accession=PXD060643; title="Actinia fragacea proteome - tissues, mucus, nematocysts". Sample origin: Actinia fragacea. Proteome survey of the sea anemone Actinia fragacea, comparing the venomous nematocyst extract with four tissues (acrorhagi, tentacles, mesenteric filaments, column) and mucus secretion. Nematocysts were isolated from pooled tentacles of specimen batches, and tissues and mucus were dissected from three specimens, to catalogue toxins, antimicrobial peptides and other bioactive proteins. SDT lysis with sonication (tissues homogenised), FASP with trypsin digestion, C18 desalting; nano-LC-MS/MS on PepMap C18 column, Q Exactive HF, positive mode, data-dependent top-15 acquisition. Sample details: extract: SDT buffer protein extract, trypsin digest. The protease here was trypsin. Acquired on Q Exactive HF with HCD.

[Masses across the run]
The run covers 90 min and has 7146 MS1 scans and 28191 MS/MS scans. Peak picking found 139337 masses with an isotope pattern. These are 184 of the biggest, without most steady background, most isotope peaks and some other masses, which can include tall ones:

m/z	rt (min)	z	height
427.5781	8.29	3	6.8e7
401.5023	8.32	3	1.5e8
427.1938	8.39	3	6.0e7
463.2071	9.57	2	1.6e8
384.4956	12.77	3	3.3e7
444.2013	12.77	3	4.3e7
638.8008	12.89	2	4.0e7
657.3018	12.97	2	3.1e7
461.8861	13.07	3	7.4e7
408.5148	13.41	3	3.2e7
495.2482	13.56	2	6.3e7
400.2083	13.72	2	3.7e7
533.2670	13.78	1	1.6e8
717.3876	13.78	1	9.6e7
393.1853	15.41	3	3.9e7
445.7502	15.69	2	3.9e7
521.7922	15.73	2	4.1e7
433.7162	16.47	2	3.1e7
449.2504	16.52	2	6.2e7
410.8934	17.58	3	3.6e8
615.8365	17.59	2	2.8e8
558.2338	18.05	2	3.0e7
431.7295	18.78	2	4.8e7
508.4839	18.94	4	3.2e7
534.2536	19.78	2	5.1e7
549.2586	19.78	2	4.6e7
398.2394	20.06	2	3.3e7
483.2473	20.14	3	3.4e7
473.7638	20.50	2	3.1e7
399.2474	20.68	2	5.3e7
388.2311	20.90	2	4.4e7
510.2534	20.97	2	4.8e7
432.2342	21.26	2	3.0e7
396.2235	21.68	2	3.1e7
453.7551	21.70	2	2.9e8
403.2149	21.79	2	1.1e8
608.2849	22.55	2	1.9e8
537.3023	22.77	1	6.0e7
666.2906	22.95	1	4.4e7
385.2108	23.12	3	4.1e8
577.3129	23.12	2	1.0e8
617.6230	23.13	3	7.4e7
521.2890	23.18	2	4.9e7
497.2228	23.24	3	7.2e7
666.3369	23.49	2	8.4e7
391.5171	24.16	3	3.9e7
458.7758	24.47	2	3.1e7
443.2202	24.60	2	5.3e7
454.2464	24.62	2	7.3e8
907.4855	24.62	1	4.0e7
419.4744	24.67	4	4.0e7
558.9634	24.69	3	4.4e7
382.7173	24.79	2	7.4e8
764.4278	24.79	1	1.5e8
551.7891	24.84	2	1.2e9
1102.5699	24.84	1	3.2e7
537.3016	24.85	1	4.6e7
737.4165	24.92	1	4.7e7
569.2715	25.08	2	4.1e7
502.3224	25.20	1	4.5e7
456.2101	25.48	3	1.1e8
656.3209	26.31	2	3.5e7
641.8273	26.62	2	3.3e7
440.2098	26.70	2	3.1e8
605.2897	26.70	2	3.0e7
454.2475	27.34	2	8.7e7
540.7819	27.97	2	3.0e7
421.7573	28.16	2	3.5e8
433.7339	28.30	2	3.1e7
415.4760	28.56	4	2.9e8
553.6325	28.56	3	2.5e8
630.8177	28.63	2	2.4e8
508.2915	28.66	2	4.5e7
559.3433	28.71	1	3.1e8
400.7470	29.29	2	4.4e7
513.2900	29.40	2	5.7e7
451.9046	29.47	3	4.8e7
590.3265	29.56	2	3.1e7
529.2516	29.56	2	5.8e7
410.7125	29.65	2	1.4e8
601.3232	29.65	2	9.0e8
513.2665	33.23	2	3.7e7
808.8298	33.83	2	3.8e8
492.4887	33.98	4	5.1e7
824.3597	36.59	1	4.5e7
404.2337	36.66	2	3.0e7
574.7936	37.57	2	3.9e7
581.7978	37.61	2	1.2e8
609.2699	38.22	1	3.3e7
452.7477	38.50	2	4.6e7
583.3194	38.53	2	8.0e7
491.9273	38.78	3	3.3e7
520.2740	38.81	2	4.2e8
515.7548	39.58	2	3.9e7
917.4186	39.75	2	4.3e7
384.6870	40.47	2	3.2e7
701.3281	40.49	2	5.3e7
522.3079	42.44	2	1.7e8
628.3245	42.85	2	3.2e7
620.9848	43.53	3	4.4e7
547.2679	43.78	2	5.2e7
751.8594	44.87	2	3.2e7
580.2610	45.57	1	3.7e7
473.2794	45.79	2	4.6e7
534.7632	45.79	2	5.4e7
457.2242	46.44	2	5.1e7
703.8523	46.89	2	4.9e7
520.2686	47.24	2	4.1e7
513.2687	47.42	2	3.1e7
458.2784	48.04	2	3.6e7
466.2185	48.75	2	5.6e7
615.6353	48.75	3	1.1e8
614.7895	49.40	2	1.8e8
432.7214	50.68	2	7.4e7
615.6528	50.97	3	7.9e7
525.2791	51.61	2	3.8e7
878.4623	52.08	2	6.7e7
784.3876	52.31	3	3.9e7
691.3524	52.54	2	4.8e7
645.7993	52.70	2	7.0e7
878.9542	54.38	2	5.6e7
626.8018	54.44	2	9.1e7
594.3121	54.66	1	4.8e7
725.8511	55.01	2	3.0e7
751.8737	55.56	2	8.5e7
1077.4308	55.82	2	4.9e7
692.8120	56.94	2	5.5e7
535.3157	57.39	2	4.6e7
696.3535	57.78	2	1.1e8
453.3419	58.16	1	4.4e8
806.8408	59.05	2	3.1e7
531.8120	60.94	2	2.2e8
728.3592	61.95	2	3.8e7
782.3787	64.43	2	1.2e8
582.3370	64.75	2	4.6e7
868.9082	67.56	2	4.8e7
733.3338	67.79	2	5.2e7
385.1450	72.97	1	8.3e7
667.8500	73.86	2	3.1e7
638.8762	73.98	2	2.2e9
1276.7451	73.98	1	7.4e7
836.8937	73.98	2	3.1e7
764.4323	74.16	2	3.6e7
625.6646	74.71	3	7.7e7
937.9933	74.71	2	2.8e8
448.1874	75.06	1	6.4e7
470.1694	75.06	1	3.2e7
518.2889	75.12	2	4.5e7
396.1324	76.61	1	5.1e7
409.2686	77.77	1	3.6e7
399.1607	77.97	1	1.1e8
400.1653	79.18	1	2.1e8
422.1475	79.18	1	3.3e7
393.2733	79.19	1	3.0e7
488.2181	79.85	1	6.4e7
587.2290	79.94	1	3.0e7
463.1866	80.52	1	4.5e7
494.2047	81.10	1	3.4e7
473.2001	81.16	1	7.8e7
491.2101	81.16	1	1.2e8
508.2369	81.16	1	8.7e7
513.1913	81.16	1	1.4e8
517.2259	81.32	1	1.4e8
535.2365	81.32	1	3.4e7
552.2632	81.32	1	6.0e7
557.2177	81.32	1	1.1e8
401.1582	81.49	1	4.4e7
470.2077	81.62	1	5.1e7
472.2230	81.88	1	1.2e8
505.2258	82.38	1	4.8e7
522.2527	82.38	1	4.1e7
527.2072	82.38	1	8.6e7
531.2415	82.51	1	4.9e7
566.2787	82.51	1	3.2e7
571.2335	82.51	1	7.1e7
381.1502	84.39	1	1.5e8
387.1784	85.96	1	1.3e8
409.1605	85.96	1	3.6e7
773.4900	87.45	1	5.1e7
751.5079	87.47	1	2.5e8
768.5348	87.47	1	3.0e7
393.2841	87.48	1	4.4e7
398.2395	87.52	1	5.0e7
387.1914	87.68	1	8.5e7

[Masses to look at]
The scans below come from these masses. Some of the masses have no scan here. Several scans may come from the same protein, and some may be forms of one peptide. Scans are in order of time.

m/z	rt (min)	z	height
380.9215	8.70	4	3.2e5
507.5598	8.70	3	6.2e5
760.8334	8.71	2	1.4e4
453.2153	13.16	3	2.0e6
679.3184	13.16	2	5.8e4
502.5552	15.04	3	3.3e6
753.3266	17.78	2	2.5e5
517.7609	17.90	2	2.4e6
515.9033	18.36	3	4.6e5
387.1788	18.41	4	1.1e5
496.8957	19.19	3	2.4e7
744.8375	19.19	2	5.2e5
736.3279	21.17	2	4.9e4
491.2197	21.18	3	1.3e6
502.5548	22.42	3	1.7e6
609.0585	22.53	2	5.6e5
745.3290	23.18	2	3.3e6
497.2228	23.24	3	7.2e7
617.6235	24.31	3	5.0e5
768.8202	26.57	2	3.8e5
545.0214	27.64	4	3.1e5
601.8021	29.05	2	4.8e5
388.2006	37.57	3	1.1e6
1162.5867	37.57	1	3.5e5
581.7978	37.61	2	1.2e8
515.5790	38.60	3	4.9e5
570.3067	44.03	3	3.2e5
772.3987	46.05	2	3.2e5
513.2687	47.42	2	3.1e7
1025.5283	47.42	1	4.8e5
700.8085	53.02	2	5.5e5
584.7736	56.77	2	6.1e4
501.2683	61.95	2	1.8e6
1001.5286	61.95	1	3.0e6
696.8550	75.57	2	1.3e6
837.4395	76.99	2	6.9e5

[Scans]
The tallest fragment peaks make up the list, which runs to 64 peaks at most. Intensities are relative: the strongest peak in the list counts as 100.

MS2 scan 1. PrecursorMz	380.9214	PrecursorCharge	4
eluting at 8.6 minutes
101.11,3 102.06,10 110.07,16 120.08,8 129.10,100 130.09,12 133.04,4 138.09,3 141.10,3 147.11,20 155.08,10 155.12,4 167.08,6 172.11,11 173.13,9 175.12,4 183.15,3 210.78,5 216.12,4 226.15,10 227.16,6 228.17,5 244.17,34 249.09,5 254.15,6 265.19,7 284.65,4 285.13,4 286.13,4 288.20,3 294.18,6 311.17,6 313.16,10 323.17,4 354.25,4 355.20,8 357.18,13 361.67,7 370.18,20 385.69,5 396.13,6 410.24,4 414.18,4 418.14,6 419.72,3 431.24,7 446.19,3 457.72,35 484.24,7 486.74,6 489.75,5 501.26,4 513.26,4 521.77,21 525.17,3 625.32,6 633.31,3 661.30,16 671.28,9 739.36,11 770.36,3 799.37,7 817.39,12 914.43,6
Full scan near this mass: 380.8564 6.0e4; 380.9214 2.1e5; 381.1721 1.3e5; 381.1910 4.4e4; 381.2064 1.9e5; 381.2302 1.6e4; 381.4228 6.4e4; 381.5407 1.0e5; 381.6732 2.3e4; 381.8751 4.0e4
Best match: M(ox)TM(ox)EGTVNGHHFK
Probability correct: 0.99
From: GFP-like non-fluorescent chromoprotein FP595 (LOC116287602, A0A6P8H3W9, Actinia tenebrosa)
Annotation: Imm-K 101.11, Imm-E 102.06, Imm-H 110.07, Imm-F 120.08, y1-H2O+ 129.10, y1-NH3+ 130.09, y1+ 147.11, y3++ 216.12, b2+ 249.09, y4++ 284.65, y2+ 294.18, y5++ 313.16, y6-NH3++ 361.67, y6++ 370.18, b3+ 396.13, y7++ 419.72, y3+ 431.24, internal-NGHH 446.19, y9-H2O++ 489.75, b4+ 525.17, y5+ 625.32, y6+ 739.36

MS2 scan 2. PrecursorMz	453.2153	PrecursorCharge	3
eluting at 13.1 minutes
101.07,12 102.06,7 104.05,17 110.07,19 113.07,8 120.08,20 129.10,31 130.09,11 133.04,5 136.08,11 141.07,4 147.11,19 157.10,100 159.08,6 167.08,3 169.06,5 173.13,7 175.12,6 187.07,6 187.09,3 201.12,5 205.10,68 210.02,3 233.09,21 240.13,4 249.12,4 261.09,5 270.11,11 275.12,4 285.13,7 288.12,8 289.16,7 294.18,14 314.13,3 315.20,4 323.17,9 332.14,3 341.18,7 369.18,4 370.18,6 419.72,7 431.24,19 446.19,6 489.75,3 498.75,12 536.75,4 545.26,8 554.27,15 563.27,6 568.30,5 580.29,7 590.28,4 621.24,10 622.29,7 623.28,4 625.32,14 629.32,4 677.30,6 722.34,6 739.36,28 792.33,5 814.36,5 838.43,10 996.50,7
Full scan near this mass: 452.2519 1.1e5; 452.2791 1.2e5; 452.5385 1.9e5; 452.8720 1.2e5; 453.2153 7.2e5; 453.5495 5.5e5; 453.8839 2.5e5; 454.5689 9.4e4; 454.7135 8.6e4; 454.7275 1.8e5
Relative to scan 1, the neutral mass is about 163.03 Da lighter. Shared peaks include scan 1's y1+, y2+, y3+, y5+, y6+, y6++ and y7++. Shifted by that mass: scan 1's b3+ to 233.09 (b2+ here).
Best match: TMEGTVNGHHFK
Probability correct: 0.99
From: GFP-like non-fluorescent chromoprotein FP595 (LOC116287602, A0A6P8H3W9, Actinia tenebrosa)
Annotation: Imm-E 102.06, Imm-M 104.05, Imm-H 110.07, Imm-F 120.08, y1-H2O+ 129.10, y1-NH3+ 130.09, internal-GT-H2O 141.07, y1+ 147.11, internal-GT 159.08, internal-EG-H2O 169.06, internal-TV-CO 173.13, internal-EG 187.07, internal-TV 201.12, a2+ 205.10, b2+ 233.09, internal-ME 261.09, internal-EGT-H2O 270.11, internal-HH 275.12, internal-HF 285.13, internal-EGT 288.12, y2+ 294.18, internal-GHH 332.14, y6++ 370.18, y7++ 419.72, y3+ 431.24, internal-NGHH 446.19, y9-H2O++ 489.75, y9++ 498.75, y10-H2O++ 554.27, y10++ 563.27, y4+ 568.30, y5+ 625.32, y6-NH3+ 722.34, y6+ 739.36, y7+ 838.43, y9+ 996.50

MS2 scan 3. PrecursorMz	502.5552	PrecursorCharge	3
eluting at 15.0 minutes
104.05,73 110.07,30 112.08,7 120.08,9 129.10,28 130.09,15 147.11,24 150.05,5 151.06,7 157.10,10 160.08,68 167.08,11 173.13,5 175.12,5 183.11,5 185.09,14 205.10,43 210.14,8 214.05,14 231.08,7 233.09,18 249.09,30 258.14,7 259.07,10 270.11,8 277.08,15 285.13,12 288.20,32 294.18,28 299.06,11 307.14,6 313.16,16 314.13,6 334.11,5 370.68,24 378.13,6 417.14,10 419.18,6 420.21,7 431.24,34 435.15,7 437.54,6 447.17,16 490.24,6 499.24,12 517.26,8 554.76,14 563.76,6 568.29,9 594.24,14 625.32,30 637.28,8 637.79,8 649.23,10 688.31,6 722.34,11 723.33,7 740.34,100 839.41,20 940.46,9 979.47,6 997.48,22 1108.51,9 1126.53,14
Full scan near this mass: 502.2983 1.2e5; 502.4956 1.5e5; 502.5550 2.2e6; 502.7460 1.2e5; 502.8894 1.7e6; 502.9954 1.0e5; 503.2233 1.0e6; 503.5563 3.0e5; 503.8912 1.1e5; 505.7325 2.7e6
Against scan 1, this peptide measures about 15.01 Da lighter. The peaks in common include that scan's b2+, y1+, y2+, y3+, y5+ and y5++.
Best match: M(ox)TMEGTVN(deam)GHHFK
Probability correct: 0.65
Other contenders: MTM(ox)EGTVN(deam)GHHFK, 0.35
From: GFP-like non-fluorescent chromoprotein FP595 (LOC116287602, A0A6P8H3W9, Actinia tenebrosa)
Annotation for the first candidate: Imm-M 104.05, Imm-H 110.07, Imm-F 120.08, y1-H2O+ 129.10, y1-NH3+ 130.09, y1+ 147.11, b2-CH4SO+ 185.09, internal-TM-CO 205.10, b2-H2O+ 231.08, internal-TM 233.09, b2+ 249.09, internal-GTV 258.14, internal-HF 285.13, y2+ 294.18, y5++ 313.16, y6++ 370.68, y7++ 420.21, y3+ 431.24, internal-N(deam)GHH 447.17, y9-H2O++ 490.24, y9++ 499.24, y10-H2O++ 554.76, y10++ 563.76, y4+ 568.29, y5+ 625.32, b6-H2O+ 649.23, y6+ 740.34, y7+ 839.41, y8+ 940.46, y9-H2O+ 979.47, y9+ 997.48, y10-H2O+ 1108.51, y10+ 1126.53

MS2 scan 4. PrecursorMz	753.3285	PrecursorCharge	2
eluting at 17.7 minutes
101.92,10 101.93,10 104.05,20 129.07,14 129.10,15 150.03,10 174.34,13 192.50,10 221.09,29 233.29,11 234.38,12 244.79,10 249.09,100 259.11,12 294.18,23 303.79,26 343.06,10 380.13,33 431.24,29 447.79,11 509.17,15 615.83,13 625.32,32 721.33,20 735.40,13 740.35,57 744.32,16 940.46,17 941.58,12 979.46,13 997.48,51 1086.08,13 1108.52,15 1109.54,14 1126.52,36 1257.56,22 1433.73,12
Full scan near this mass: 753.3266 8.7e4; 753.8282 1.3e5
Compared with scan 1, this peptide measures about 15.01 Da lighter. Shared peaks include that scan's b2+, y2+, y3+ and y5+.
Best match: M(ox)TMEGTVN(deam)GHHFK
Probability correct: 0.99
From: GFP-like non-fluorescent chromoprotein FP595 (LOC116287602, A0A6P8H3W9, Actinia tenebrosa)
Annotation: Imm-M 104.05, y1-H2O+ 129.10, a2+ 221.09, b2+ 249.09, y2+ 294.18, b3+ 380.13, y3+ 431.24, b4+ 509.17, y5+ 625.32, p-CH4SO++ 721.33, y6+ 740.35, p-H2O++ 744.32, y8+ 940.46, y9-H2O+ 979.46, y9+ 997.48, y10-H2O+ 1108.52, y10+ 1126.52, y11+ 1257.56

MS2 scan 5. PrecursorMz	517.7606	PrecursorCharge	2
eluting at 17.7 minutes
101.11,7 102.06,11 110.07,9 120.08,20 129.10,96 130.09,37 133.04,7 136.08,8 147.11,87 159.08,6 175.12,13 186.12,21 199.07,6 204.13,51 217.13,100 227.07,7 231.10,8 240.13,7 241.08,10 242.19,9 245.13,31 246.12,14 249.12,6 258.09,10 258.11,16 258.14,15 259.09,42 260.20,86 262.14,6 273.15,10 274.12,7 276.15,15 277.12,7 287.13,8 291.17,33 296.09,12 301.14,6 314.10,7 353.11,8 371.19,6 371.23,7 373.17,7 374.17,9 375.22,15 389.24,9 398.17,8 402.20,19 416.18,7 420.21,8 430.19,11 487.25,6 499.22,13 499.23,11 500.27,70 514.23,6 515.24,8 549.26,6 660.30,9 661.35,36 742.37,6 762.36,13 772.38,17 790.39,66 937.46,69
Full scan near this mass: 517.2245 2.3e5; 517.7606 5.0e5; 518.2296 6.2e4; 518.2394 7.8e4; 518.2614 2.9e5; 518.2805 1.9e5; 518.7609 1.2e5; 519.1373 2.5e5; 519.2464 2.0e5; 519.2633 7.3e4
Best match: PFEGTQVEK
Probability correct: 0.99
From: a variant or close relative of GFP-like non-fluorescent chromoprotein FP595 (LOC116287602, A0A6P8H3W9, Actinia tenebrosa)
Annotation: Imm-K 101.11, Imm-E 102.06, Imm-F 120.08, y1-H2O+ 129.10, y1-NH3+ 130.09, y1+ 147.11, internal-GT 159.08, a2+ 217.13, b2+ 245.13, internal-FE-CO 249.12, y2-H2O+ 258.14, y2+ 276.15, internal-FE 277.12, internal-GTQ 287.13, b3+ 374.17, y3+ 375.22, internal-EGTQ 416.18, b5-H2O+ 514.23, b6+ 660.30, y6+ 661.35, y7-H2O+ 772.38, y7+ 790.39, y8+ 937.46

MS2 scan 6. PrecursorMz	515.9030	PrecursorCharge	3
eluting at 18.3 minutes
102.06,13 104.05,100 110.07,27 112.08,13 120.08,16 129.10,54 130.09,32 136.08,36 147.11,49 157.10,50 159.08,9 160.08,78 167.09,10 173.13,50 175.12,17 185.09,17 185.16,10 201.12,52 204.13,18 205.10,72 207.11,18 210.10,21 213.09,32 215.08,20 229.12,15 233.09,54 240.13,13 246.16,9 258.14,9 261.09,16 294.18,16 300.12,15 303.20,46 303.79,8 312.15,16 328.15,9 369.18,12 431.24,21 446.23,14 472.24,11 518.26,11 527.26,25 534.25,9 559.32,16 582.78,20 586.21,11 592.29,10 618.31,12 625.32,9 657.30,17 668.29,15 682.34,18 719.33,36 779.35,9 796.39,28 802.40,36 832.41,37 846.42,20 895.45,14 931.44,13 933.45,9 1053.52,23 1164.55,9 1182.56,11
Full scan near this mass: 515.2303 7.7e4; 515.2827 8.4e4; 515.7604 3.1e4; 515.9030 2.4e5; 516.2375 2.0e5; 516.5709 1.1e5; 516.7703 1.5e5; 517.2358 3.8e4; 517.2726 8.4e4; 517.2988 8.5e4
Against scan 1, this peptide measures about 25.03 Da heavier. Recurring here: scan 1's y1+, y2+ and y3+.
Best match: MTMEGTVNGH(cam)HFK
Probability correct: 0.85
From: GFP-like non-fluorescent chromoprotein FP595 (LOC116287602, A0A6P8H3W9, Actinia tenebrosa)
Annotation: Imm-E 102.06, Imm-M 104.05, Imm-H 110.07, Imm-F 120.08, y1-H2O+ 129.10, y1-NH3+ 130.09, y1+ 147.11, a2+ 205.10, b2-H2O+ 215.08, b2+ 233.09, internal-GTV-H2O 240.13, internal-GTV 258.14, y2+ 294.18, y3+ 431.24, y9-H2O++ 518.26, y9++ 527.26, y10-H2O++ 582.78, y4+ 625.32, y11++ 657.30, y5+ 682.34, y6-NH3+ 779.35, y6+ 796.39, y7+ 895.45, y9+ 1053.52, y10-H2O+ 1164.55, y10+ 1182.56

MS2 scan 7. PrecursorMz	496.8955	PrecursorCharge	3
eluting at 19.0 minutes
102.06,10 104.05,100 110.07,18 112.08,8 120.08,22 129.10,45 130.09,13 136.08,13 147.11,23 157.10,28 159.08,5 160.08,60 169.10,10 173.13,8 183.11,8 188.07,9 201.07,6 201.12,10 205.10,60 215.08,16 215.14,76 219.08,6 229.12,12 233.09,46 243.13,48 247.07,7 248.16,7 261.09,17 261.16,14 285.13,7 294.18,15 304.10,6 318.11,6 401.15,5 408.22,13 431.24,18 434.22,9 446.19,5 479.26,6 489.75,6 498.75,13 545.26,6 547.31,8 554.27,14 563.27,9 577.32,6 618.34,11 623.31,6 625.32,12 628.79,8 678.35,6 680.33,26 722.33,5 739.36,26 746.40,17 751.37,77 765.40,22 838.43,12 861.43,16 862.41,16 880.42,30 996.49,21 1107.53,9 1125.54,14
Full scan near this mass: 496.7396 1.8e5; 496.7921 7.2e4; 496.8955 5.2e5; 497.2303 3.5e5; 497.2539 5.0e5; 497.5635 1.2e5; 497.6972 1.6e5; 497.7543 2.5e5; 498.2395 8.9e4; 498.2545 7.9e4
Compared with scan 6, the neutral mass is about 57.02 Da lighter. The peaks in common include scan 6's b2+, y1+, y2+ and y3+. Shifted by that mass, divided by the ion's charge: that scan's y5+ to 625.32, y6+ to 739.36, y7+ to 838.43, y9+ to 996.49, y9++ to 498.75.
Best match: MTMEGTVNGHHFK
Probability correct: 0.99
From: GFP-like non-fluorescent chromoprotein FP595 (LOC116287602, A0A6P8H3W9, Actinia tenebrosa)
Annotation: Imm-E 102.06, Imm-M 104.05, Imm-H 110.07, Imm-F 120.08, y1-H2O+ 129.10, y1-NH3+ 130.09, y1+ 147.11, internal-GT 159.08, internal-TV-CO 173.13, internal-TV-H2O 183.11, internal-TV 201.12, a2+ 205.10, b2-H2O+ 215.08, b2+ 233.09, internal-ME 261.09, internal-HF 285.13, y2+ 294.18, internal-MEG 318.11, y3+ 431.24, internal-NGHH 446.19, y9-H2O++ 489.75, y9++ 498.75, y10-H2O++ 554.27, y10++ 563.27, y5+ 625.32, y11++ 628.79, y6-NH3+ 722.33, y6+ 739.36, y7+ 838.43, y9+ 996.49, y10-H2O+ 1107.53, y10+ 1125.54

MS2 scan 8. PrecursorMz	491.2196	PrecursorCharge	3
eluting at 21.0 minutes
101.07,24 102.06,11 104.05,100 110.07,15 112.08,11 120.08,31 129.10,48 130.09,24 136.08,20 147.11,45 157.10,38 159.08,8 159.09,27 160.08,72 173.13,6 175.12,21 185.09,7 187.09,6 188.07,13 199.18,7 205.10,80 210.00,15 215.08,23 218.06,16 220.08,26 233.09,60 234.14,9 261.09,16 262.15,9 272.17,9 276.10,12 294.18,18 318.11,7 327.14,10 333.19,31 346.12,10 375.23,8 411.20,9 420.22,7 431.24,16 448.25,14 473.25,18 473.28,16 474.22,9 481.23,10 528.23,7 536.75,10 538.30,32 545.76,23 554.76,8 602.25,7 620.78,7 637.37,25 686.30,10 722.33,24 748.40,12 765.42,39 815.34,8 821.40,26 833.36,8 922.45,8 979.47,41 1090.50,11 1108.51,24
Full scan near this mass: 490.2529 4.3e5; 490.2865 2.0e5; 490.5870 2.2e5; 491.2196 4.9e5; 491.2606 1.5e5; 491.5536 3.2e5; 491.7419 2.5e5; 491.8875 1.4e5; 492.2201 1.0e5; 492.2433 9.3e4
Compared with scan 7, this peptide measures about 17.03 Da lighter. Shared peaks include that scan's b2+, y1+, y2+ and y3+. Moved by the same mass, divided by the ion's charge: that scan's y6+ to 722.33, y7+ to 821.40, y9+ to 979.47, y10+ to 1108.51, y10++ to 554.76.
Best match: MTMEGTVN(-nh3)GHHFK
Probability correct: 0.70
From: GFP-like non-fluorescent chromoprotein FP595 (LOC116287602, A0A6P8H3W9, Actinia tenebrosa), if the peptide is right
Annotation: Imm-E 102.06, Imm-M 104.05, Imm-H 110.07, Imm-F 120.08, y1-H2O+ 129.10, y1-NH3+ 130.09, y1+ 147.11, internal-GT 159.08, a2+ 205.10, b2-H2O+ 215.08, b2+ 233.09, internal-ME 261.09, y2+ 294.18, internal-MEG 318.11, y7++ 411.20, y3+ 431.24, y9-H2O++ 481.23, y10-H2O++ 545.76, y10++ 554.76, y6+ 722.33, y7+ 821.40, y8+ 922.45, y9+ 979.47, y10-H2O+ 1090.50, y10+ 1108.51

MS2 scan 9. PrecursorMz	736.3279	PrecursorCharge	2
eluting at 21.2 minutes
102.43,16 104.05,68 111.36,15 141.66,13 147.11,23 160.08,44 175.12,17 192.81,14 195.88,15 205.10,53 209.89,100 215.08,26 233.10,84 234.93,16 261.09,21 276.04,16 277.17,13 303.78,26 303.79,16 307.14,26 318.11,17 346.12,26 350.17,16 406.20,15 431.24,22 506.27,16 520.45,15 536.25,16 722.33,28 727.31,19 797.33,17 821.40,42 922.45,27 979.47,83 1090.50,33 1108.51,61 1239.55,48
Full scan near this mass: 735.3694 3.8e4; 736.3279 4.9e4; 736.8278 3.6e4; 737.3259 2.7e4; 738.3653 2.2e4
Relative to scan 7, this peptide measures about 17.02 Da lighter. Recurring here: scan 7's b2+, y1+ and y3+. Shifted by that mass: that scan's y6+ to 722.33, y7+ to 821.40, y9+ to 979.47, y10+ to 1108.51.
Best match: MTMEGTVN(-nh3)GHHFK
Probability correct: 0.70
From: GFP-like non-fluorescent chromoprotein FP595 (LOC116287602, A0A6P8H3W9, Actinia tenebrosa), if the peptide is right
Annotation: Imm-M 104.05, y1+ 147.11, a2+ 205.10, b2-H2O+ 215.08, b2+ 233.10, internal-ME 261.09, internal-MEG 318.11, b3-H2O+ 346.12, y3+ 431.24, y6+ 722.33, p-H2O++ 727.31, y7+ 821.40, y8+ 922.45, y9+ 979.47, y10-H2O+ 1090.50, y10+ 1108.51, y11+ 1239.55

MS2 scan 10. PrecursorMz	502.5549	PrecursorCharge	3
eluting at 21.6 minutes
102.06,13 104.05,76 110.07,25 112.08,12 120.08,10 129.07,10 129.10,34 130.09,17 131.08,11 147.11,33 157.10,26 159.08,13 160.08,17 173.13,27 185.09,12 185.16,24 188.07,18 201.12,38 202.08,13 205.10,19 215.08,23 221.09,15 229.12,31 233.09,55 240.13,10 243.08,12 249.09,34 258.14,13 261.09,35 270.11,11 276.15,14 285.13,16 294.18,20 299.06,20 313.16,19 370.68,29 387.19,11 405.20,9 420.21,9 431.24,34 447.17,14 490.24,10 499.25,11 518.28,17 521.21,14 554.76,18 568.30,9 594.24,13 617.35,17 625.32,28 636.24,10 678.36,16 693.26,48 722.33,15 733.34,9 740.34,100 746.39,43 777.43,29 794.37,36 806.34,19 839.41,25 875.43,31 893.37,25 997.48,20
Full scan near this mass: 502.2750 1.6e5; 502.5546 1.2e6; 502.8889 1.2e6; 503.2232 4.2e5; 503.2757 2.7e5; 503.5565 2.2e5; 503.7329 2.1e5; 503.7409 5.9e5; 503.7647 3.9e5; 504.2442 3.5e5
Same neutral mass as scan 4, at another charge, but 4 min later. A modification may sit on another residue here, which would move the fragments between the two sites. Shared peaks include that scan's y2+, y3+, y5+, y6+ and y9+.
Best match: MTM(ox)EGTVN(deam)GHHFK
Probability correct: 0.85
Other contenders: M(ox)TMEGTVN(deam)GHHFK, 0.10
From: GFP-like non-fluorescent chromoprotein FP595 (LOC116287602, A0A6P8H3W9, Actinia tenebrosa)
Annotation for the first candidate: Imm-E 102.06, Imm-M 104.05, Imm-H 110.07, Imm-F 120.08, y1-H2O+ 129.10, y1-NH3+ 130.09, internal-GT-CO 131.08, y1+ 147.11, internal-GT 159.08, internal-TV-CO 173.13, internal-TV 201.12, a2+ 205.10, b2-H2O+ 215.08, internal-TM(ox)-CO 221.09, b2+ 233.09, internal-GTV-H2O 240.13, internal-TM(ox) 249.09, internal-GTV 258.14, internal-HF 285.13, y2+ 294.18, y5++ 313.16, y6++ 370.68, internal-EGTV 387.19, y7++ 420.21, y3+ 431.24, internal-N(deam)GHH 447.17, y9-H2O++ 490.24, y9++ 499.25, y10-H2O++ 554.76, y4+ 568.30, y5+ 625.32, y6+ 740.34, y7+ 839.41, y9+ 997.48

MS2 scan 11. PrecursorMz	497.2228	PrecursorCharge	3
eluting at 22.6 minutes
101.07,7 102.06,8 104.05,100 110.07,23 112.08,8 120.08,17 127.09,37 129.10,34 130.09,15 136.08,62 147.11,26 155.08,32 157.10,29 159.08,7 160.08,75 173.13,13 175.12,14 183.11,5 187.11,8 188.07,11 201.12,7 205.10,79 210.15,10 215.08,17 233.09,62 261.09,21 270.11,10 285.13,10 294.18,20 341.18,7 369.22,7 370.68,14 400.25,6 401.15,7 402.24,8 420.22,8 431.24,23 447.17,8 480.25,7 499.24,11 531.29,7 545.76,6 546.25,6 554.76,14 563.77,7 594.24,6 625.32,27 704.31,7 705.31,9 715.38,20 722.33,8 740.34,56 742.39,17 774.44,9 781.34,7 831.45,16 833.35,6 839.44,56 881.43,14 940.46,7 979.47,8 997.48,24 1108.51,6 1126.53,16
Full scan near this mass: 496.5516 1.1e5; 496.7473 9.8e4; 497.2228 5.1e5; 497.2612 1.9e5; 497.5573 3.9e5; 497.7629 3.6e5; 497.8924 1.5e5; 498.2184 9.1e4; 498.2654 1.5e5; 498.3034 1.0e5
Compared with scan 7, this peptide measures about 0.98 Da heavier. The peaks in common include scan 7's b2+, y1+, y2+, y3+ and y5+. Shifted by that mass, divided by the ion's charge: that scan's y6+ to 740.34, y9+ to 997.48, y9++ to 499.24, y10+ to 1126.53, y10++ to 563.77.
Best match: MTMEGTVN(deam)GHHFK
Probability correct: 0.99
From: GFP-like non-fluorescent chromoprotein FP595 (LOC116287602, A0A6P8H3W9, Actinia tenebrosa)
Annotation: Imm-E 102.06, Imm-M 104.05, Imm-H 110.07, Imm-F 120.08, y1-H2O+ 129.10, y1-NH3+ 130.09, y1+ 147.11, internal-GT 159.08, internal-TV-CO 173.13, internal-TV-H2O 183.11, internal-TV 201.12, a2+ 205.10, b2-H2O+ 215.08, b2+ 233.09, internal-ME 261.09, internal-HF 285.13, y2+ 294.18, y6++ 370.68, y3+ 431.24, internal-N(deam)GHH 447.17, y9++ 499.24, y10-H2O++ 554.76, y10++ 563.77, y5+ 625.32, y6+ 740.34, y8+ 940.46, y9-H2O+ 979.47, y9+ 997.48, y10-H2O+ 1108.51, y10+ 1126.53

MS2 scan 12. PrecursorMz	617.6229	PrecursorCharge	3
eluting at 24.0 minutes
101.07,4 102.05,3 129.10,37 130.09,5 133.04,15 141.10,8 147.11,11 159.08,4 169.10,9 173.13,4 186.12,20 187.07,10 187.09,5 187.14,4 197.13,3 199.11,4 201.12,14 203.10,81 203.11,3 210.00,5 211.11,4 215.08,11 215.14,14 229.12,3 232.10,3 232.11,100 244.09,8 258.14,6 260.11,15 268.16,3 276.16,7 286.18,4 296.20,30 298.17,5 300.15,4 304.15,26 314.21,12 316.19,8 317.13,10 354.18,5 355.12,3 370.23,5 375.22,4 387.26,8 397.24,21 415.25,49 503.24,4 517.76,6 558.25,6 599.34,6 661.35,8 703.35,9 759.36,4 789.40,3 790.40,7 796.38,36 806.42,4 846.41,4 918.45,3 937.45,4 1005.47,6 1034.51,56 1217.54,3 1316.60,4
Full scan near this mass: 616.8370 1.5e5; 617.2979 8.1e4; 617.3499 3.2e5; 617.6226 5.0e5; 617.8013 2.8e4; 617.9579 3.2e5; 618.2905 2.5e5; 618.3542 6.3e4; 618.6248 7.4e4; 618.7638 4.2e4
Relative to scan 5, this peptide measures about 816.34 Da heavier. The peaks in common include that scan's y1+, y2+, y3+, y6+, y7+ and y8+.
Best match: C(cam)VGEGEGKPFEGTQVEK
Probability correct: 0.99
From: a variant or close relative of GFP-like non-fluorescent chromoprotein FP595 (LOC116287602, A0A6P8H3W9, Actinia tenebrosa)
Annotation: Imm-Q 101.07, Imm-E 102.05, y1-H2O+ 129.10, y1-NH3+ 130.09, a1+ 133.04, y1+ 147.11, a2+ 232.11, internal-GEG 244.09, y2-H2O+ 258.14, b2+ 260.11, y2+ 276.16, b3+ 317.13, y3+ 375.22, y9++ 517.76, y6+ 661.35, y13++ 703.35, y14-NH3++ 759.36, y7+ 790.40, y15++ 796.38, y8+ 937.45, y9+ 1034.51

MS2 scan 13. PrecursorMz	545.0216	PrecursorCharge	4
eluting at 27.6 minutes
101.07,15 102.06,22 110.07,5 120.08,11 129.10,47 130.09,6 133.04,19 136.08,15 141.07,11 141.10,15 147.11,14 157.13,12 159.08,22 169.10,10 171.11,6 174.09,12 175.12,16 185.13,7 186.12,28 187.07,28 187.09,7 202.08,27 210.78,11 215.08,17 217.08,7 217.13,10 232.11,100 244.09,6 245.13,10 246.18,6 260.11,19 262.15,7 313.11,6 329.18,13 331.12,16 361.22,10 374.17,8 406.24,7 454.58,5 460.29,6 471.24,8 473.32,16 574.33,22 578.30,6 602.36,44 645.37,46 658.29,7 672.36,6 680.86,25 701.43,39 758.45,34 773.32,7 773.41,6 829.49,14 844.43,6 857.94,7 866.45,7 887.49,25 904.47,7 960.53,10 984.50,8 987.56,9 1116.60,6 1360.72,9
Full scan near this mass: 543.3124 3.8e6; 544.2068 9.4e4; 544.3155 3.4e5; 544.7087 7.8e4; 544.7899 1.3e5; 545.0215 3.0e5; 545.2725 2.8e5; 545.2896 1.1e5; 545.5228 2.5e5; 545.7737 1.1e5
Against scan 12, this peptide measures about 326.21 Da heavier. The peaks in common include that scan's b2+. Moved by the same mass: that scan's y1+ to 473.32 (y3+ here), y2+ to 602.36 (y4+ here), y3+ to 701.43 (y5+ here), y6+ to 987.56 (y8+ here), y7+ to 1116.60 (y9+ here).
Best match: C(cam)VGEGEGKPFEGTQVEK(cam)IR
Probability correct: 0.75
From: a variant or close relative of GFP-like non-fluorescent chromoprotein FP595 (LOC116287602, A0A6P8H3W9, Actinia tenebrosa), if the peptide is right
Annotation: Imm-Q 101.07, Imm-E 102.06, Imm-F 120.08, a1+ 133.04, y1+ 175.12, a2+ 232.11, internal-GEG 244.09, b2+ 260.11, internal-TQV 329.18, internal-PFE 374.17, y6-H2O++ 406.24, y3+ 473.32, y4+ 602.36, y11++ 680.86, y5+ 701.43, y6+ 829.49, y15-NH3++ 857.94, y15++ 866.45, y8+ 987.56, y9+ 1116.60, y11+ 1360.72

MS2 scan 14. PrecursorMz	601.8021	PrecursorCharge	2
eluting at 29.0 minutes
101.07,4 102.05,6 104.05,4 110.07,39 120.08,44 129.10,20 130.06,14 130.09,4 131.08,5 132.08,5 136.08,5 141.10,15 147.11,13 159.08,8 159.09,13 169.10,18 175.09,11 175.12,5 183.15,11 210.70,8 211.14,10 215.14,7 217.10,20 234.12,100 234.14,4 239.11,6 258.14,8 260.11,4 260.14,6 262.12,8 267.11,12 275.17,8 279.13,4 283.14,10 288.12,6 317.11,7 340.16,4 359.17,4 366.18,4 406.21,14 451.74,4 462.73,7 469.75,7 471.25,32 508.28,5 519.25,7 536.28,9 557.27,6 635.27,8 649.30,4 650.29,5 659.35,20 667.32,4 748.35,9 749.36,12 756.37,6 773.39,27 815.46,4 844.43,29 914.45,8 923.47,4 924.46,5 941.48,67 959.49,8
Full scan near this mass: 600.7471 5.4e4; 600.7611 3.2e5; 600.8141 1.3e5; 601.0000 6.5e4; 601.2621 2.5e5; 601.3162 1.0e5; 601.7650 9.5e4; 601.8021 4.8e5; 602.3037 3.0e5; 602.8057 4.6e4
Best match: NFPANGPVMQK
Probability correct: 0.99
From: a variant or close relative of GFP-like non-fluorescent chromoprotein FP595 (LOC116287602, A0A6P8H3W9, Actinia tenebrosa)
Annotation: Imm-Q 101.07, Imm-M 104.05, Imm-F 120.08, y1-H2O+ 129.10, y1-NH3+ 130.09, internal-PA-CO 141.10, y1+ 147.11, internal-PA 169.10, a2+ 234.12, y2-NH3+ 258.14, internal-MQ 260.11, b2+ 262.12, y2+ 275.17, internal-PAN 283.14, internal-PANG 340.16, b3+ 359.17, y3+ 406.21, y9-NH3++ 462.73, y9++ 471.25, internal-PANGPV 536.28, y6+ 659.35, y7-NH3+ 756.37, y7+ 773.39, y8+ 844.43, y9-NH3+ 924.46, y9+ 941.48

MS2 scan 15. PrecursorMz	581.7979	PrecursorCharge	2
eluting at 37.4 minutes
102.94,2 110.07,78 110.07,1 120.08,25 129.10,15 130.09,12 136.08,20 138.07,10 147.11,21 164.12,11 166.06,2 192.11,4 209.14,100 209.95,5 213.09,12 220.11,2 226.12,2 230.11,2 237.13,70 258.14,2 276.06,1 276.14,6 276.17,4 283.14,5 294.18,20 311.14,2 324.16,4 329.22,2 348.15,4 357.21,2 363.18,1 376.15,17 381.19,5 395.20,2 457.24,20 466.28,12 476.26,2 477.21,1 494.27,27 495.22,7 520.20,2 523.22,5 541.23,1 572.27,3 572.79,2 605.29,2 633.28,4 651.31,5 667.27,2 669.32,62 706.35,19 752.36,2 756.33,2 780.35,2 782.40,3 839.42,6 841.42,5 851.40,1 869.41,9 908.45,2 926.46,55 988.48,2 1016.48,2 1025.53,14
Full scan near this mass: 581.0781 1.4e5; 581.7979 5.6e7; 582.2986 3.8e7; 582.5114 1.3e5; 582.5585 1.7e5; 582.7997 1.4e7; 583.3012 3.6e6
Best match: HVSGIPDYFK
Probability correct: 0.99
From: GFP-like non-fluorescent chromoprotein FP595 (LOC116287602, A0A6P8H3W9, Actinia tenebrosa)
Annotation: Imm-H 110.07, Imm-F 120.08, y1-H2O+ 129.10, y1-NH3+ 130.09, Imm-Y 136.08, y1+ 147.11, a2+ 209.14, internal-PD 213.09, b2+ 237.13, internal-SGI 258.14, y2-H2O+ 276.17, internal-YF-CO 283.14, y2+ 294.18, internal-YF 311.14, b3+ 324.16, internal-VSGI 357.21, b4-H2O+ 363.18, internal-PDY 376.15, b4+ 381.19, y3+ 457.24, a5+ 466.28, b5-H2O+ 476.26, b5+ 494.27, internal-PDYF 523.22, y4+ 572.27, p-H2O++ 572.79, y5-H2O+ 651.31, y5+ 669.32, b7+ 706.35, y6+ 782.40, y7+ 839.42, a8+ 841.42, b8-H2O+ 851.40, b8+ 869.41, y8-H2O+ 908.45, y8+ 926.46, a9+ 988.48, b9+ 1016.48, y9+ 1025.53

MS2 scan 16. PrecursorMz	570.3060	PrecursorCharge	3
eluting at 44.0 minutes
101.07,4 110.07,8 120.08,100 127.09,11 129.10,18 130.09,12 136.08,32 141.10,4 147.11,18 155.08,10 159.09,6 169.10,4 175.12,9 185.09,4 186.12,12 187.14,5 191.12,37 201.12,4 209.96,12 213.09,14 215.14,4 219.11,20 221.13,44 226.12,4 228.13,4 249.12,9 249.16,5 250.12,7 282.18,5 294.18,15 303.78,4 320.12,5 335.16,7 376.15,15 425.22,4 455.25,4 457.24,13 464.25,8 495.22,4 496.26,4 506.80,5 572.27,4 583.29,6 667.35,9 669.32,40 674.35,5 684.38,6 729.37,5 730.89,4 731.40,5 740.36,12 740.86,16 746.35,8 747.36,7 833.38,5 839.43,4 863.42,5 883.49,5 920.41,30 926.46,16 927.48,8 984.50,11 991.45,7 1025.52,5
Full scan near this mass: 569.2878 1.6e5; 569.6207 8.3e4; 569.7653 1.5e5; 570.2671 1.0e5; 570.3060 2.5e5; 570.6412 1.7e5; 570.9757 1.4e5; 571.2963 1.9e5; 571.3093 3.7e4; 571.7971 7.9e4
Best match: TFIK(cam)HVSGIPDYFK
Probability correct: 0.45
Other contenders: TFIKH(cam)VSGIPDYFK, 0.25
From: GFP-like non-fluorescent chromoprotein FP595 (LOC116287602, A0A6P8H3W9, Actinia tenebrosa), if the peptide is right
Annotation for the first candidate: Imm-H 110.07, Imm-F 120.08, y1-H2O+ 129.10, y1-NH3+ 130.09, Imm-Y 136.08, y1+ 147.11, internal-PD-CO 185.09, internal-PD 213.09, a2+ 221.13, b2+ 249.12, y2+ 294.18, y5++ 335.16, internal-PDY 376.15, b8-H2O++ 455.25, y3+ 457.24, b8++ 464.25, y4+ 572.27, b5-NH3+ 667.35, y5+ 669.32, y11++ 674.35, b5+ 684.38, y12++ 730.89, y12++ M+1 731.40, y7+ 839.43, y8+ 926.46, y9+ 1025.52

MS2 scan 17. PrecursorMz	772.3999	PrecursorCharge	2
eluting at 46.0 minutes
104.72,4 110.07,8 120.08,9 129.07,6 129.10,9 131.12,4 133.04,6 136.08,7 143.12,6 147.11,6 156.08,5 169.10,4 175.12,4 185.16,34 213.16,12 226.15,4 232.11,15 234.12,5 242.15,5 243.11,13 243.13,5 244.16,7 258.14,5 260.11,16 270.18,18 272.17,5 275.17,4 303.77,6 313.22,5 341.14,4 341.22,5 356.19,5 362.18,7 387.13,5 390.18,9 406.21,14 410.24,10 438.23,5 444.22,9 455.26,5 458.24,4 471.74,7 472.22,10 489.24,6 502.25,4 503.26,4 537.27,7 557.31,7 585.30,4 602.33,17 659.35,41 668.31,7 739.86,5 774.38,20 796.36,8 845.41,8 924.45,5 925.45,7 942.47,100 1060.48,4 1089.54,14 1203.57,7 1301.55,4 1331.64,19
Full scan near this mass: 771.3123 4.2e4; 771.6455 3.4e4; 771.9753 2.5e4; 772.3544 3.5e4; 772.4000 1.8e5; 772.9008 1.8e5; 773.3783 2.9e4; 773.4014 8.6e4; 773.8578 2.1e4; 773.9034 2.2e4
Relative to scan 14, the neutral mass is about 341.20 Da heavier. The peaks in common include scan 14's y1+, y2+, y3+ and y6+.
Best match: VIGANFPAN(deam)GPVMQK
Probability correct: 0.99
From: a variant or close relative of GFP-like non-fluorescent chromoprotein FP595 (LOC116287602, A0A6P8H3W9, Actinia tenebrosa)
Annotation: Imm-F 120.08, internal-GA 129.07, y1-H2O+ 129.10, y1+ 147.11, internal-PA 169.10, a2+ 185.16, b2+ 213.16, internal-MQ-CO 232.11, internal-IGA 242.15, internal-GAN 243.11, y2-NH3+ 258.14, internal-MQ 260.11, b3+ 270.18, y2+ 275.17, a4+ 313.22, internal-PAN(deam)G 341.14, b4+ 341.22, internal-IGAN 356.19, internal-GANF 390.18, y3+ 406.21, b5-NH3+ 438.23, b5+ 455.26, y9++ 471.74, internal-PAN(deam)GPV 537.27, b6-NH3+ 585.30, b6+ 602.33, y6+ 659.35, y7+ 774.38, y8+ 845.41, b10-H2O+ 924.45, b10+ 942.47, y10+ 1089.54, y11+ 1203.57, y13+ 1331.64

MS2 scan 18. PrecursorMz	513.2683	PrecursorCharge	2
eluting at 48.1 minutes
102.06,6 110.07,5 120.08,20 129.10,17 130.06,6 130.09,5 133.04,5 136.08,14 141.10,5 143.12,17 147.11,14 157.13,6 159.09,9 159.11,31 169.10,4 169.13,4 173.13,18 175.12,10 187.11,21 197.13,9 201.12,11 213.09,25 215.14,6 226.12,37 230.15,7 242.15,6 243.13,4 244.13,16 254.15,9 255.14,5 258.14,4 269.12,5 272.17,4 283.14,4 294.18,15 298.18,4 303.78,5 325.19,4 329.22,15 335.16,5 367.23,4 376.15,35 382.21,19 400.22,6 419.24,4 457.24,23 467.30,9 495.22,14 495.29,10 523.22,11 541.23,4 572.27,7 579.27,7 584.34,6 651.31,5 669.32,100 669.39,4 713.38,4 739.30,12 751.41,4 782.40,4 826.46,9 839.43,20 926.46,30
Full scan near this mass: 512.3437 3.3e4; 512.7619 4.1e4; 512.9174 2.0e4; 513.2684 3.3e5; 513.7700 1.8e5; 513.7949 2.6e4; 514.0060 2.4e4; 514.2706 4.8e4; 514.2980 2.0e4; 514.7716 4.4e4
Relative to scan 15, the neutral mass is about 137.06 Da lighter. Recurring here: that scan's y1+, y2+, y3+, y4+, y5+, y6+, y7+ and y8+. Moved by the same mass: scan 15's b3+ to 187.11 (b2+ here), b4+ to 244.13 (b3+ here).
Best match: VSGIPDYFK
Probability correct: 0.99
From: GFP-like non-fluorescent chromoprotein FP595 (LOC116287602, A0A6P8H3W9, Actinia tenebrosa)
Annotation: Imm-F 120.08, y1-H2O+ 129.10, y1-NH3+ 130.09, Imm-Y 136.08, y1+ 147.11, a2+ 159.11, b2-H2O+ 169.10, b2+ 187.11, internal-PD 213.09, b3-H2O+ 226.12, b3+ 244.13, internal-SGI 258.14, y2+ 294.18, y5++ 335.16, internal-PDY 376.15, y3+ 457.24, internal-PDYF 523.22, y4+ 572.27, y5-H2O+ 651.31, y5+ 669.32, y6+ 782.40, y7+ 839.43, y8+ 926.46

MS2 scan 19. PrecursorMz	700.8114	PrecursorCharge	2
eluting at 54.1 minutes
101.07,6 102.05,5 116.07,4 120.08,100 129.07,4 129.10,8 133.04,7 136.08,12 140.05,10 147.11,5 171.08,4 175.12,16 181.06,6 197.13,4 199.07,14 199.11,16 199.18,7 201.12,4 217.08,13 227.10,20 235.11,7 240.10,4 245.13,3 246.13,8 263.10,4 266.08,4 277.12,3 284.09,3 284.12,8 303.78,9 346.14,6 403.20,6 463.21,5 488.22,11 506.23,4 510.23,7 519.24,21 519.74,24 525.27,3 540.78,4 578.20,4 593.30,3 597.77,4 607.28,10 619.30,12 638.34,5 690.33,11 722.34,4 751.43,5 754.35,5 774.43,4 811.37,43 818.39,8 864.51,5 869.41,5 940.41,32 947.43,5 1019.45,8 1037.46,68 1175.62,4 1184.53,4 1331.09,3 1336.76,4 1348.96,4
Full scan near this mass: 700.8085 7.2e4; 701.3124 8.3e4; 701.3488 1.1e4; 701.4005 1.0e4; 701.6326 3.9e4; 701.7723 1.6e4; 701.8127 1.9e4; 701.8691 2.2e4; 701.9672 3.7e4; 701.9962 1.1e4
Best match: ESFPEGFTW(ox)ER
Probability correct: 0.75
From: GFP-like non-fluorescent chromoprotein FP595 (LOC116287602, A0A6P8H3W9, Actinia tenebrosa), if the peptide is right
Annotation: a1+ 102.05, Imm-F 120.08, y1+ 175.12, b2-H2O+ 199.07, internal-PE-CO 199.11, b2+ 217.08, internal-PE 227.10, internal-SF 235.11, internal-FP 245.13, internal-PEG 284.12, b3-H2O+ 346.14, y3-H2O+ 488.22, y3+ 506.23, y8-H2O++ 510.23, y8++ 519.24, y8++ M+1 519.74, y4+ 607.28, y5+ 754.35, y6+ 811.37, y7+ 940.41, y8-H2O+ 1019.45, y8+ 1037.46, y9+ 1184.53

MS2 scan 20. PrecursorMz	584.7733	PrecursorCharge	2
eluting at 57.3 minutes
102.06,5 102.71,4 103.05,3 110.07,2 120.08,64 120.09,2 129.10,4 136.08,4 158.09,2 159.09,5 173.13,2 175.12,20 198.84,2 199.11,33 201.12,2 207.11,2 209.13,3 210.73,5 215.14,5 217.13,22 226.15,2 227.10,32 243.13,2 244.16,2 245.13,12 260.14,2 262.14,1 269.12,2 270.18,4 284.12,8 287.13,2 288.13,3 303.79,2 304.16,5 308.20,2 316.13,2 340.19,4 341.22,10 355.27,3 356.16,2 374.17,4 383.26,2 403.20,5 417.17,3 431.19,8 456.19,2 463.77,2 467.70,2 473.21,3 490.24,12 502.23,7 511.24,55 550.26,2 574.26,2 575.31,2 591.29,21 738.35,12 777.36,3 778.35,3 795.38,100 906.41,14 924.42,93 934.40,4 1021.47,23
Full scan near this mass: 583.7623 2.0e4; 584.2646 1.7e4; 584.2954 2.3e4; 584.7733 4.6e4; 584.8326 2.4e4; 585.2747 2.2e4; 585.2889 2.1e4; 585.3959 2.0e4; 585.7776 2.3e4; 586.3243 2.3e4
Best match: FPEGFTWER
Probability correct: 0.99
From: GFP-like non-fluorescent chromoprotein FP595 (LOC116287602, A0A6P8H3W9, Actinia tenebrosa)
Annotation: Imm-E 102.06, Imm-F 120.08, y1-NH3+ 158.09, Imm-W 159.09, y1+ 175.12, internal-PE-CO 199.11, a2+ 217.13, internal-PE 227.10, b2+ 245.13, internal-TW-CO 260.14, internal-PEG 284.12, y2-NH3+ 287.13, internal-TW 288.13, y2+ 304.16, internal-WE 316.13, b3-H2O+ 356.16, b3+ 374.17, a4+ 403.20, internal-TWE 417.17, b4+ 431.19, y3-NH3+ 473.21, y3+ 490.24, y8-H2O++ 502.23, y8++ 511.24, y4-NH3+ 574.26, y4+ 591.29, y5+ 738.35, y6-H2O+ 777.36, y6-NH3+ 778.35, y6+ 795.38, y7-H2O+ 906.41, y7+ 924.42, y8+ 1021.47

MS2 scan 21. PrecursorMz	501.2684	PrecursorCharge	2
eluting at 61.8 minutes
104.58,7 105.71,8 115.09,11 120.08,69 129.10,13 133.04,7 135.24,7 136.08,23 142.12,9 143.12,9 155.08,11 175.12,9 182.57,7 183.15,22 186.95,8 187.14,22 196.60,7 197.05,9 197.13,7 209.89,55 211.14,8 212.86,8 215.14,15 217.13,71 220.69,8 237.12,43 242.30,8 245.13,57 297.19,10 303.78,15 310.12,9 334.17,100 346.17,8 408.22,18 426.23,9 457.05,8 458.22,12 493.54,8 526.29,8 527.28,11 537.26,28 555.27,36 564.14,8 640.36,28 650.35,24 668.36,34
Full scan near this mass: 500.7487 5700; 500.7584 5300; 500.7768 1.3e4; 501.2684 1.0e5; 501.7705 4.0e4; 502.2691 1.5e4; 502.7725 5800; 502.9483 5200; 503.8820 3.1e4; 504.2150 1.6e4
Best match: ITEGGPLPFA
Probability correct: 0.99
From: GFP-like non-fluorescent chromoprotein FP595 (LOC116287602, A0A6P8H3W9, Actinia tenebrosa)
Annotation: Imm-F 120.08, internal-GP 155.08, internal-PL-CO 183.15, a2+ 187.14, b2-H2O+ 197.13, internal-PL 211.14, b2+ 215.14, internal-PF-CO 217.13, y2+ 237.12, internal-PF 245.13, y3+ 334.17, b5+ 458.22, a6+ 527.28, b6-H2O+ 537.26, b6+ 555.27, a7+ 640.36, b7-H2O+ 650.35, b7+ 668.36

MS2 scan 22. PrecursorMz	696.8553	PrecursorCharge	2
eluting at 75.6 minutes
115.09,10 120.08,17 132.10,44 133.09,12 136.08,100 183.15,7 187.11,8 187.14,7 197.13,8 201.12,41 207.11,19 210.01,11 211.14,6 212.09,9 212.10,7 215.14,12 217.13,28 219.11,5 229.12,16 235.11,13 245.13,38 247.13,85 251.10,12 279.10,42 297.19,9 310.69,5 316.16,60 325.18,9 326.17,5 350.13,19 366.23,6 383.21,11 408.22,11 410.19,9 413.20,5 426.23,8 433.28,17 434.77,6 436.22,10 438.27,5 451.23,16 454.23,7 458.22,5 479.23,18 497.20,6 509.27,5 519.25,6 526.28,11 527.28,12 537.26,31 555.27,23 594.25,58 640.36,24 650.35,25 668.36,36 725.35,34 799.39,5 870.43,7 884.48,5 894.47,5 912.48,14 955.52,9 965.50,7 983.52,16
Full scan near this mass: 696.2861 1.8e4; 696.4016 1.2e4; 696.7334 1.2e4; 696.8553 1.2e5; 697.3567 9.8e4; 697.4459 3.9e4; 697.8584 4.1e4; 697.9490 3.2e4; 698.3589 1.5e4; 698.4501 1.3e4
Relative to scan 21, this peptide measures about 391.17 Da heavier. Recurring here: that scan's b2+, b5+, b6+ and b7+. Moved by the same mass: scan 21's y3+ to 725.35 (y6+ here).
Best match: ITEGGPLPFAYDI
Probability correct: 0.99
From: GFP-like non-fluorescent chromoprotein FP595 (LOC116287602, A0A6P8H3W9, Actinia tenebrosa)
Annotation: Imm-F 120.08, y1+ 132.10, Imm-Y 136.08, internal-PL-CO 183.15, a2+ 187.14, b2-H2O+ 197.13, internal-AY-CO 207.11, internal-PL 211.14, internal-GGP 212.10, b2+ 215.14, internal-PF-CO 217.13, internal-FA 219.11, y2-H2O+ 229.12, internal-AY 235.11, internal-PF 245.13, y2+ 247.13, internal-YD-CO 251.10, internal-YD 279.10, internal-PFA 316.16, internal-GGPL 325.18, b3-H2O+ 326.17, internal-AYD 350.13, y3+ 410.19, b5+ 458.22, internal-PFAY 479.23, internal-FAYD 497.20, a6+ 527.28, b6-H2O+ 537.26, b6+ 555.27, internal-PFAYD 594.25, a7+ 640.36, b7-H2O+ 650.35, b7+ 668.36, y6+ 725.35, a9+ 884.48, b9-H2O+ 894.47, b9+ 912.48, a10+ 955.52, b10-H2O+ 965.50, b10+ 983.52

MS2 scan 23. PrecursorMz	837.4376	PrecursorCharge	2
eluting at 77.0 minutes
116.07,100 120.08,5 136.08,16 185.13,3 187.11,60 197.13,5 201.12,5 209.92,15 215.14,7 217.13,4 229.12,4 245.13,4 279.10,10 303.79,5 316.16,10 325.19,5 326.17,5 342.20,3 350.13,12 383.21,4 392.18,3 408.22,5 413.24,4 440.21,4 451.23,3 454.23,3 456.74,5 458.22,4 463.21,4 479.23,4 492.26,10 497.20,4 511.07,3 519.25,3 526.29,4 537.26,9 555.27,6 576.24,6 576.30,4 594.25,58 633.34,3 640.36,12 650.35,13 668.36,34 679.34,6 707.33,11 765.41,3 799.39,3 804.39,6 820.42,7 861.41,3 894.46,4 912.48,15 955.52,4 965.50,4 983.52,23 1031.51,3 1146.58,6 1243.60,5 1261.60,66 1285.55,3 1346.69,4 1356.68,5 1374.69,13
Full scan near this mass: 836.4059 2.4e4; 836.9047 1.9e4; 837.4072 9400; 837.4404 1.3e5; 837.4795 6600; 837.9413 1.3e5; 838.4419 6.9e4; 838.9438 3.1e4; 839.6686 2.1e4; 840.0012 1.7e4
Relative to scan 22, this peptide measures about 281.16 Da heavier. Recurring here: scan 22's b2+, b5+, b6+, b7+, b9+ and b10+.
Best match: ITEGGPLPFAYDILAP
Probability correct: 0.90
From: GFP-like non-fluorescent chromoprotein FP595 (LOC116287602, A0A6P8H3W9, Actinia tenebrosa)
Annotation: y1+ 116.07, Imm-F 120.08, Imm-Y 136.08, internal-LA 185.13, y2+ 187.11, b2-H2O+ 197.13, internal-DI-CO 201.12, b2+ 215.14, internal-PF-CO 217.13, internal-DI 229.12, internal-PF 245.13, internal-YD 279.10, internal-PFA 316.16, internal-GGPL 325.19, b3-H2O+ 326.17, internal-DIL 342.20, internal-AYD 350.13, internal-YDI 392.18, internal-DILA 413.24, b5-H2O+ 440.21, b5+ 458.22, internal-AYDI 463.21, internal-PFAY 479.23, internal-FAYD 497.20, b6-H2O+ 537.26, b6+ 555.27, internal-PFAYD 594.25, a7+ 640.36, b7-H2O+ 650.35, b7+ 668.36, internal-PFAYDI 707.33, b8+ 765.41, b9-H2O+ 894.46, b9+ 912.48, a10+ 955.52, b10-H2O+ 965.50, b10+ 983.52, b11+ 1146.58, b12-H2O+ 1243.60, b12+ 1261.60, a13+ 1346.69, b13-H2O+ 1356.68, b13+ 1374.69

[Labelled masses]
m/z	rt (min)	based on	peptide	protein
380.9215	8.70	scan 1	M(ox)TM(ox)EGTVNGHHFK	GFP-like non-fluorescent chromoprotein FP595 (A0A6P8H3W9)
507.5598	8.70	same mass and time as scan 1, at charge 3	M(ox)TM(ox)EGTVNGHHFK	GFP-like non-fluorescent chromoprotein FP595 (A0A6P8H3W9)
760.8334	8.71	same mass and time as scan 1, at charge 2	M(ox)TM(ox)EGTVNGHHFK	GFP-like non-fluorescent chromoprotein FP595 (A0A6P8H3W9)
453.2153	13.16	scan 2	TMEGTVNGHHFK	GFP-like non-fluorescent chromoprotein FP595 (A0A6P8H3W9)
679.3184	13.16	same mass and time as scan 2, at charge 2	TMEGTVNGHHFK	GFP-like non-fluorescent chromoprotein FP595 (A0A6P8H3W9)
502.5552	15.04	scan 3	M(ox)TMEGTVN(deam)GHHFK (site uncertain)	GFP-like non-fluorescent chromoprotein FP595 (A0A6P8H3W9)
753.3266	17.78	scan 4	M(ox)TMEGTVN(deam)GHHFK	GFP-like non-fluorescent chromoprotein FP595 (A0A6P8H3W9)
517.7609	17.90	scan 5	PFEGTQVEK	a variant or close relative of GFP-like non-fluorescent chromoprotein FP595 (A0A6P8H3W9)
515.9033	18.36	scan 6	MTMEGTVNGH(cam)HFK	GFP-like non-fluorescent chromoprotein FP595 (A0A6P8H3W9)
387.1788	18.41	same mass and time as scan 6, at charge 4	MTMEGTVNGH(cam)HFK	GFP-like non-fluorescent chromoprotein FP595 (A0A6P8H3W9)
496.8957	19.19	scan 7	MTMEGTVNGHHFK	GFP-like non-fluorescent chromoprotein FP595 (A0A6P8H3W9)
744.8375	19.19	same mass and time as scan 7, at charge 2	MTMEGTVNGHHFK	GFP-like non-fluorescent chromoprotein FP595 (A0A6P8H3W9)
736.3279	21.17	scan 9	MTMEGTVN(-nh3)GHHFK (uncertain)	GFP-like non-fluorescent chromoprotein FP595 (A0A6P8H3W9), if the peptide is right
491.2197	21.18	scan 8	MTMEGTVN(-nh3)GHHFK (uncertain)	GFP-like non-fluorescent chromoprotein FP595 (A0A6P8H3W9), if the peptide is right
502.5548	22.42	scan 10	MTM(ox)EGTVN(deam)GHHFK (site uncertain)	GFP-like non-fluorescent chromoprotein FP595 (A0A6P8H3W9)
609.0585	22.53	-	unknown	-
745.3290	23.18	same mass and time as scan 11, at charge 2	MTMEGTVN(deam)GHHFK	GFP-like non-fluorescent chromoprotein FP595 (A0A6P8H3W9)
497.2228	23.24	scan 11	MTMEGTVN(deam)GHHFK	GFP-like non-fluorescent chromoprotein FP595 (A0A6P8H3W9)
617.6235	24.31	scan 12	C(cam)VGEGEGKPFEGTQVEK	a variant or close relative of GFP-like non-fluorescent chromoprotein FP595 (A0A6P8H3W9)
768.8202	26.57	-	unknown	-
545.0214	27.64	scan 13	C(cam)VGEGEGKPFEGTQVEK(cam)IR (uncertain)	a variant or close relative of GFP-like non-fluorescent chromoprotein FP595 (A0A6P8H3W9), if the peptide is right
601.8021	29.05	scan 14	NFPANGPVMQK	a variant or close relative of GFP-like non-fluorescent chromoprotein FP595 (A0A6P8H3W9)
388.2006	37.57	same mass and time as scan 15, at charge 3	HVSGIPDYFK	GFP-like non-fluorescent chromoprotein FP595 (A0A6P8H3W9)
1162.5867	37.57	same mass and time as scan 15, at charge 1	HVSGIPDYFK	GFP-like non-fluorescent chromoprotein FP595 (A0A6P8H3W9)
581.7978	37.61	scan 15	HVSGIPDYFK	GFP-like non-fluorescent chromoprotein FP595 (A0A6P8H3W9)
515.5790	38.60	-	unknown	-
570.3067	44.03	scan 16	TFIK(cam)HVSGIPDYFK (only a guess)	GFP-like non-fluorescent chromoprotein FP595 (A0A6P8H3W9), if the peptide is right
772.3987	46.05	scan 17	VIGANFPAN(deam)GPVMQK	a variant or close relative of GFP-like non-fluorescent chromoprotein FP595 (A0A6P8H3W9)
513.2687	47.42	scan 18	VSGIPDYFK	GFP-like non-fluorescent chromoprotein FP595 (A0A6P8H3W9)
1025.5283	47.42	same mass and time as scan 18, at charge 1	VSGIPDYFK	GFP-like non-fluorescent chromoprotein FP595 (A0A6P8H3W9)
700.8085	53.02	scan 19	ESFPEGFTW(ox)ER (uncertain)	GFP-like non-fluorescent chromoprotein FP595 (A0A6P8H3W9), if the peptide is right
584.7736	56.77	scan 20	FPEGFTWER	GFP-like non-fluorescent chromoprotein FP595 (A0A6P8H3W9)
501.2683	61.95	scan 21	ITEGGPLPFA	GFP-like non-fluorescent chromoprotein FP595 (A0A6P8H3W9)
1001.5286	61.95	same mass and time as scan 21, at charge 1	ITEGGPLPFA	GFP-like non-fluorescent chromoprotein FP595 (A0A6P8H3W9)
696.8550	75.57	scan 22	ITEGGPLPFAYDI	GFP-like non-fluorescent chromoprotein FP595 (A0A6P8H3W9)
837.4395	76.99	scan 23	ITEGGPLPFAYDILAP	GFP-like non-fluorescent chromoprotein FP595 (A0A6P8H3W9)

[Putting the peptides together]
- Scans 1, 2, 3, 4, 5, 6, 7, 10, 11, 12, 14, 15, 17, 18, 20, 21, 22 and 23: 12 peptides of GFP-like non-fluorescent chromoprotein FP595 (LOC116287602, A0A6P8H3W9, Actinia tenebrosa) or of its close relatives. Scans 8, 9, 13, 16 and 19 may belong here too.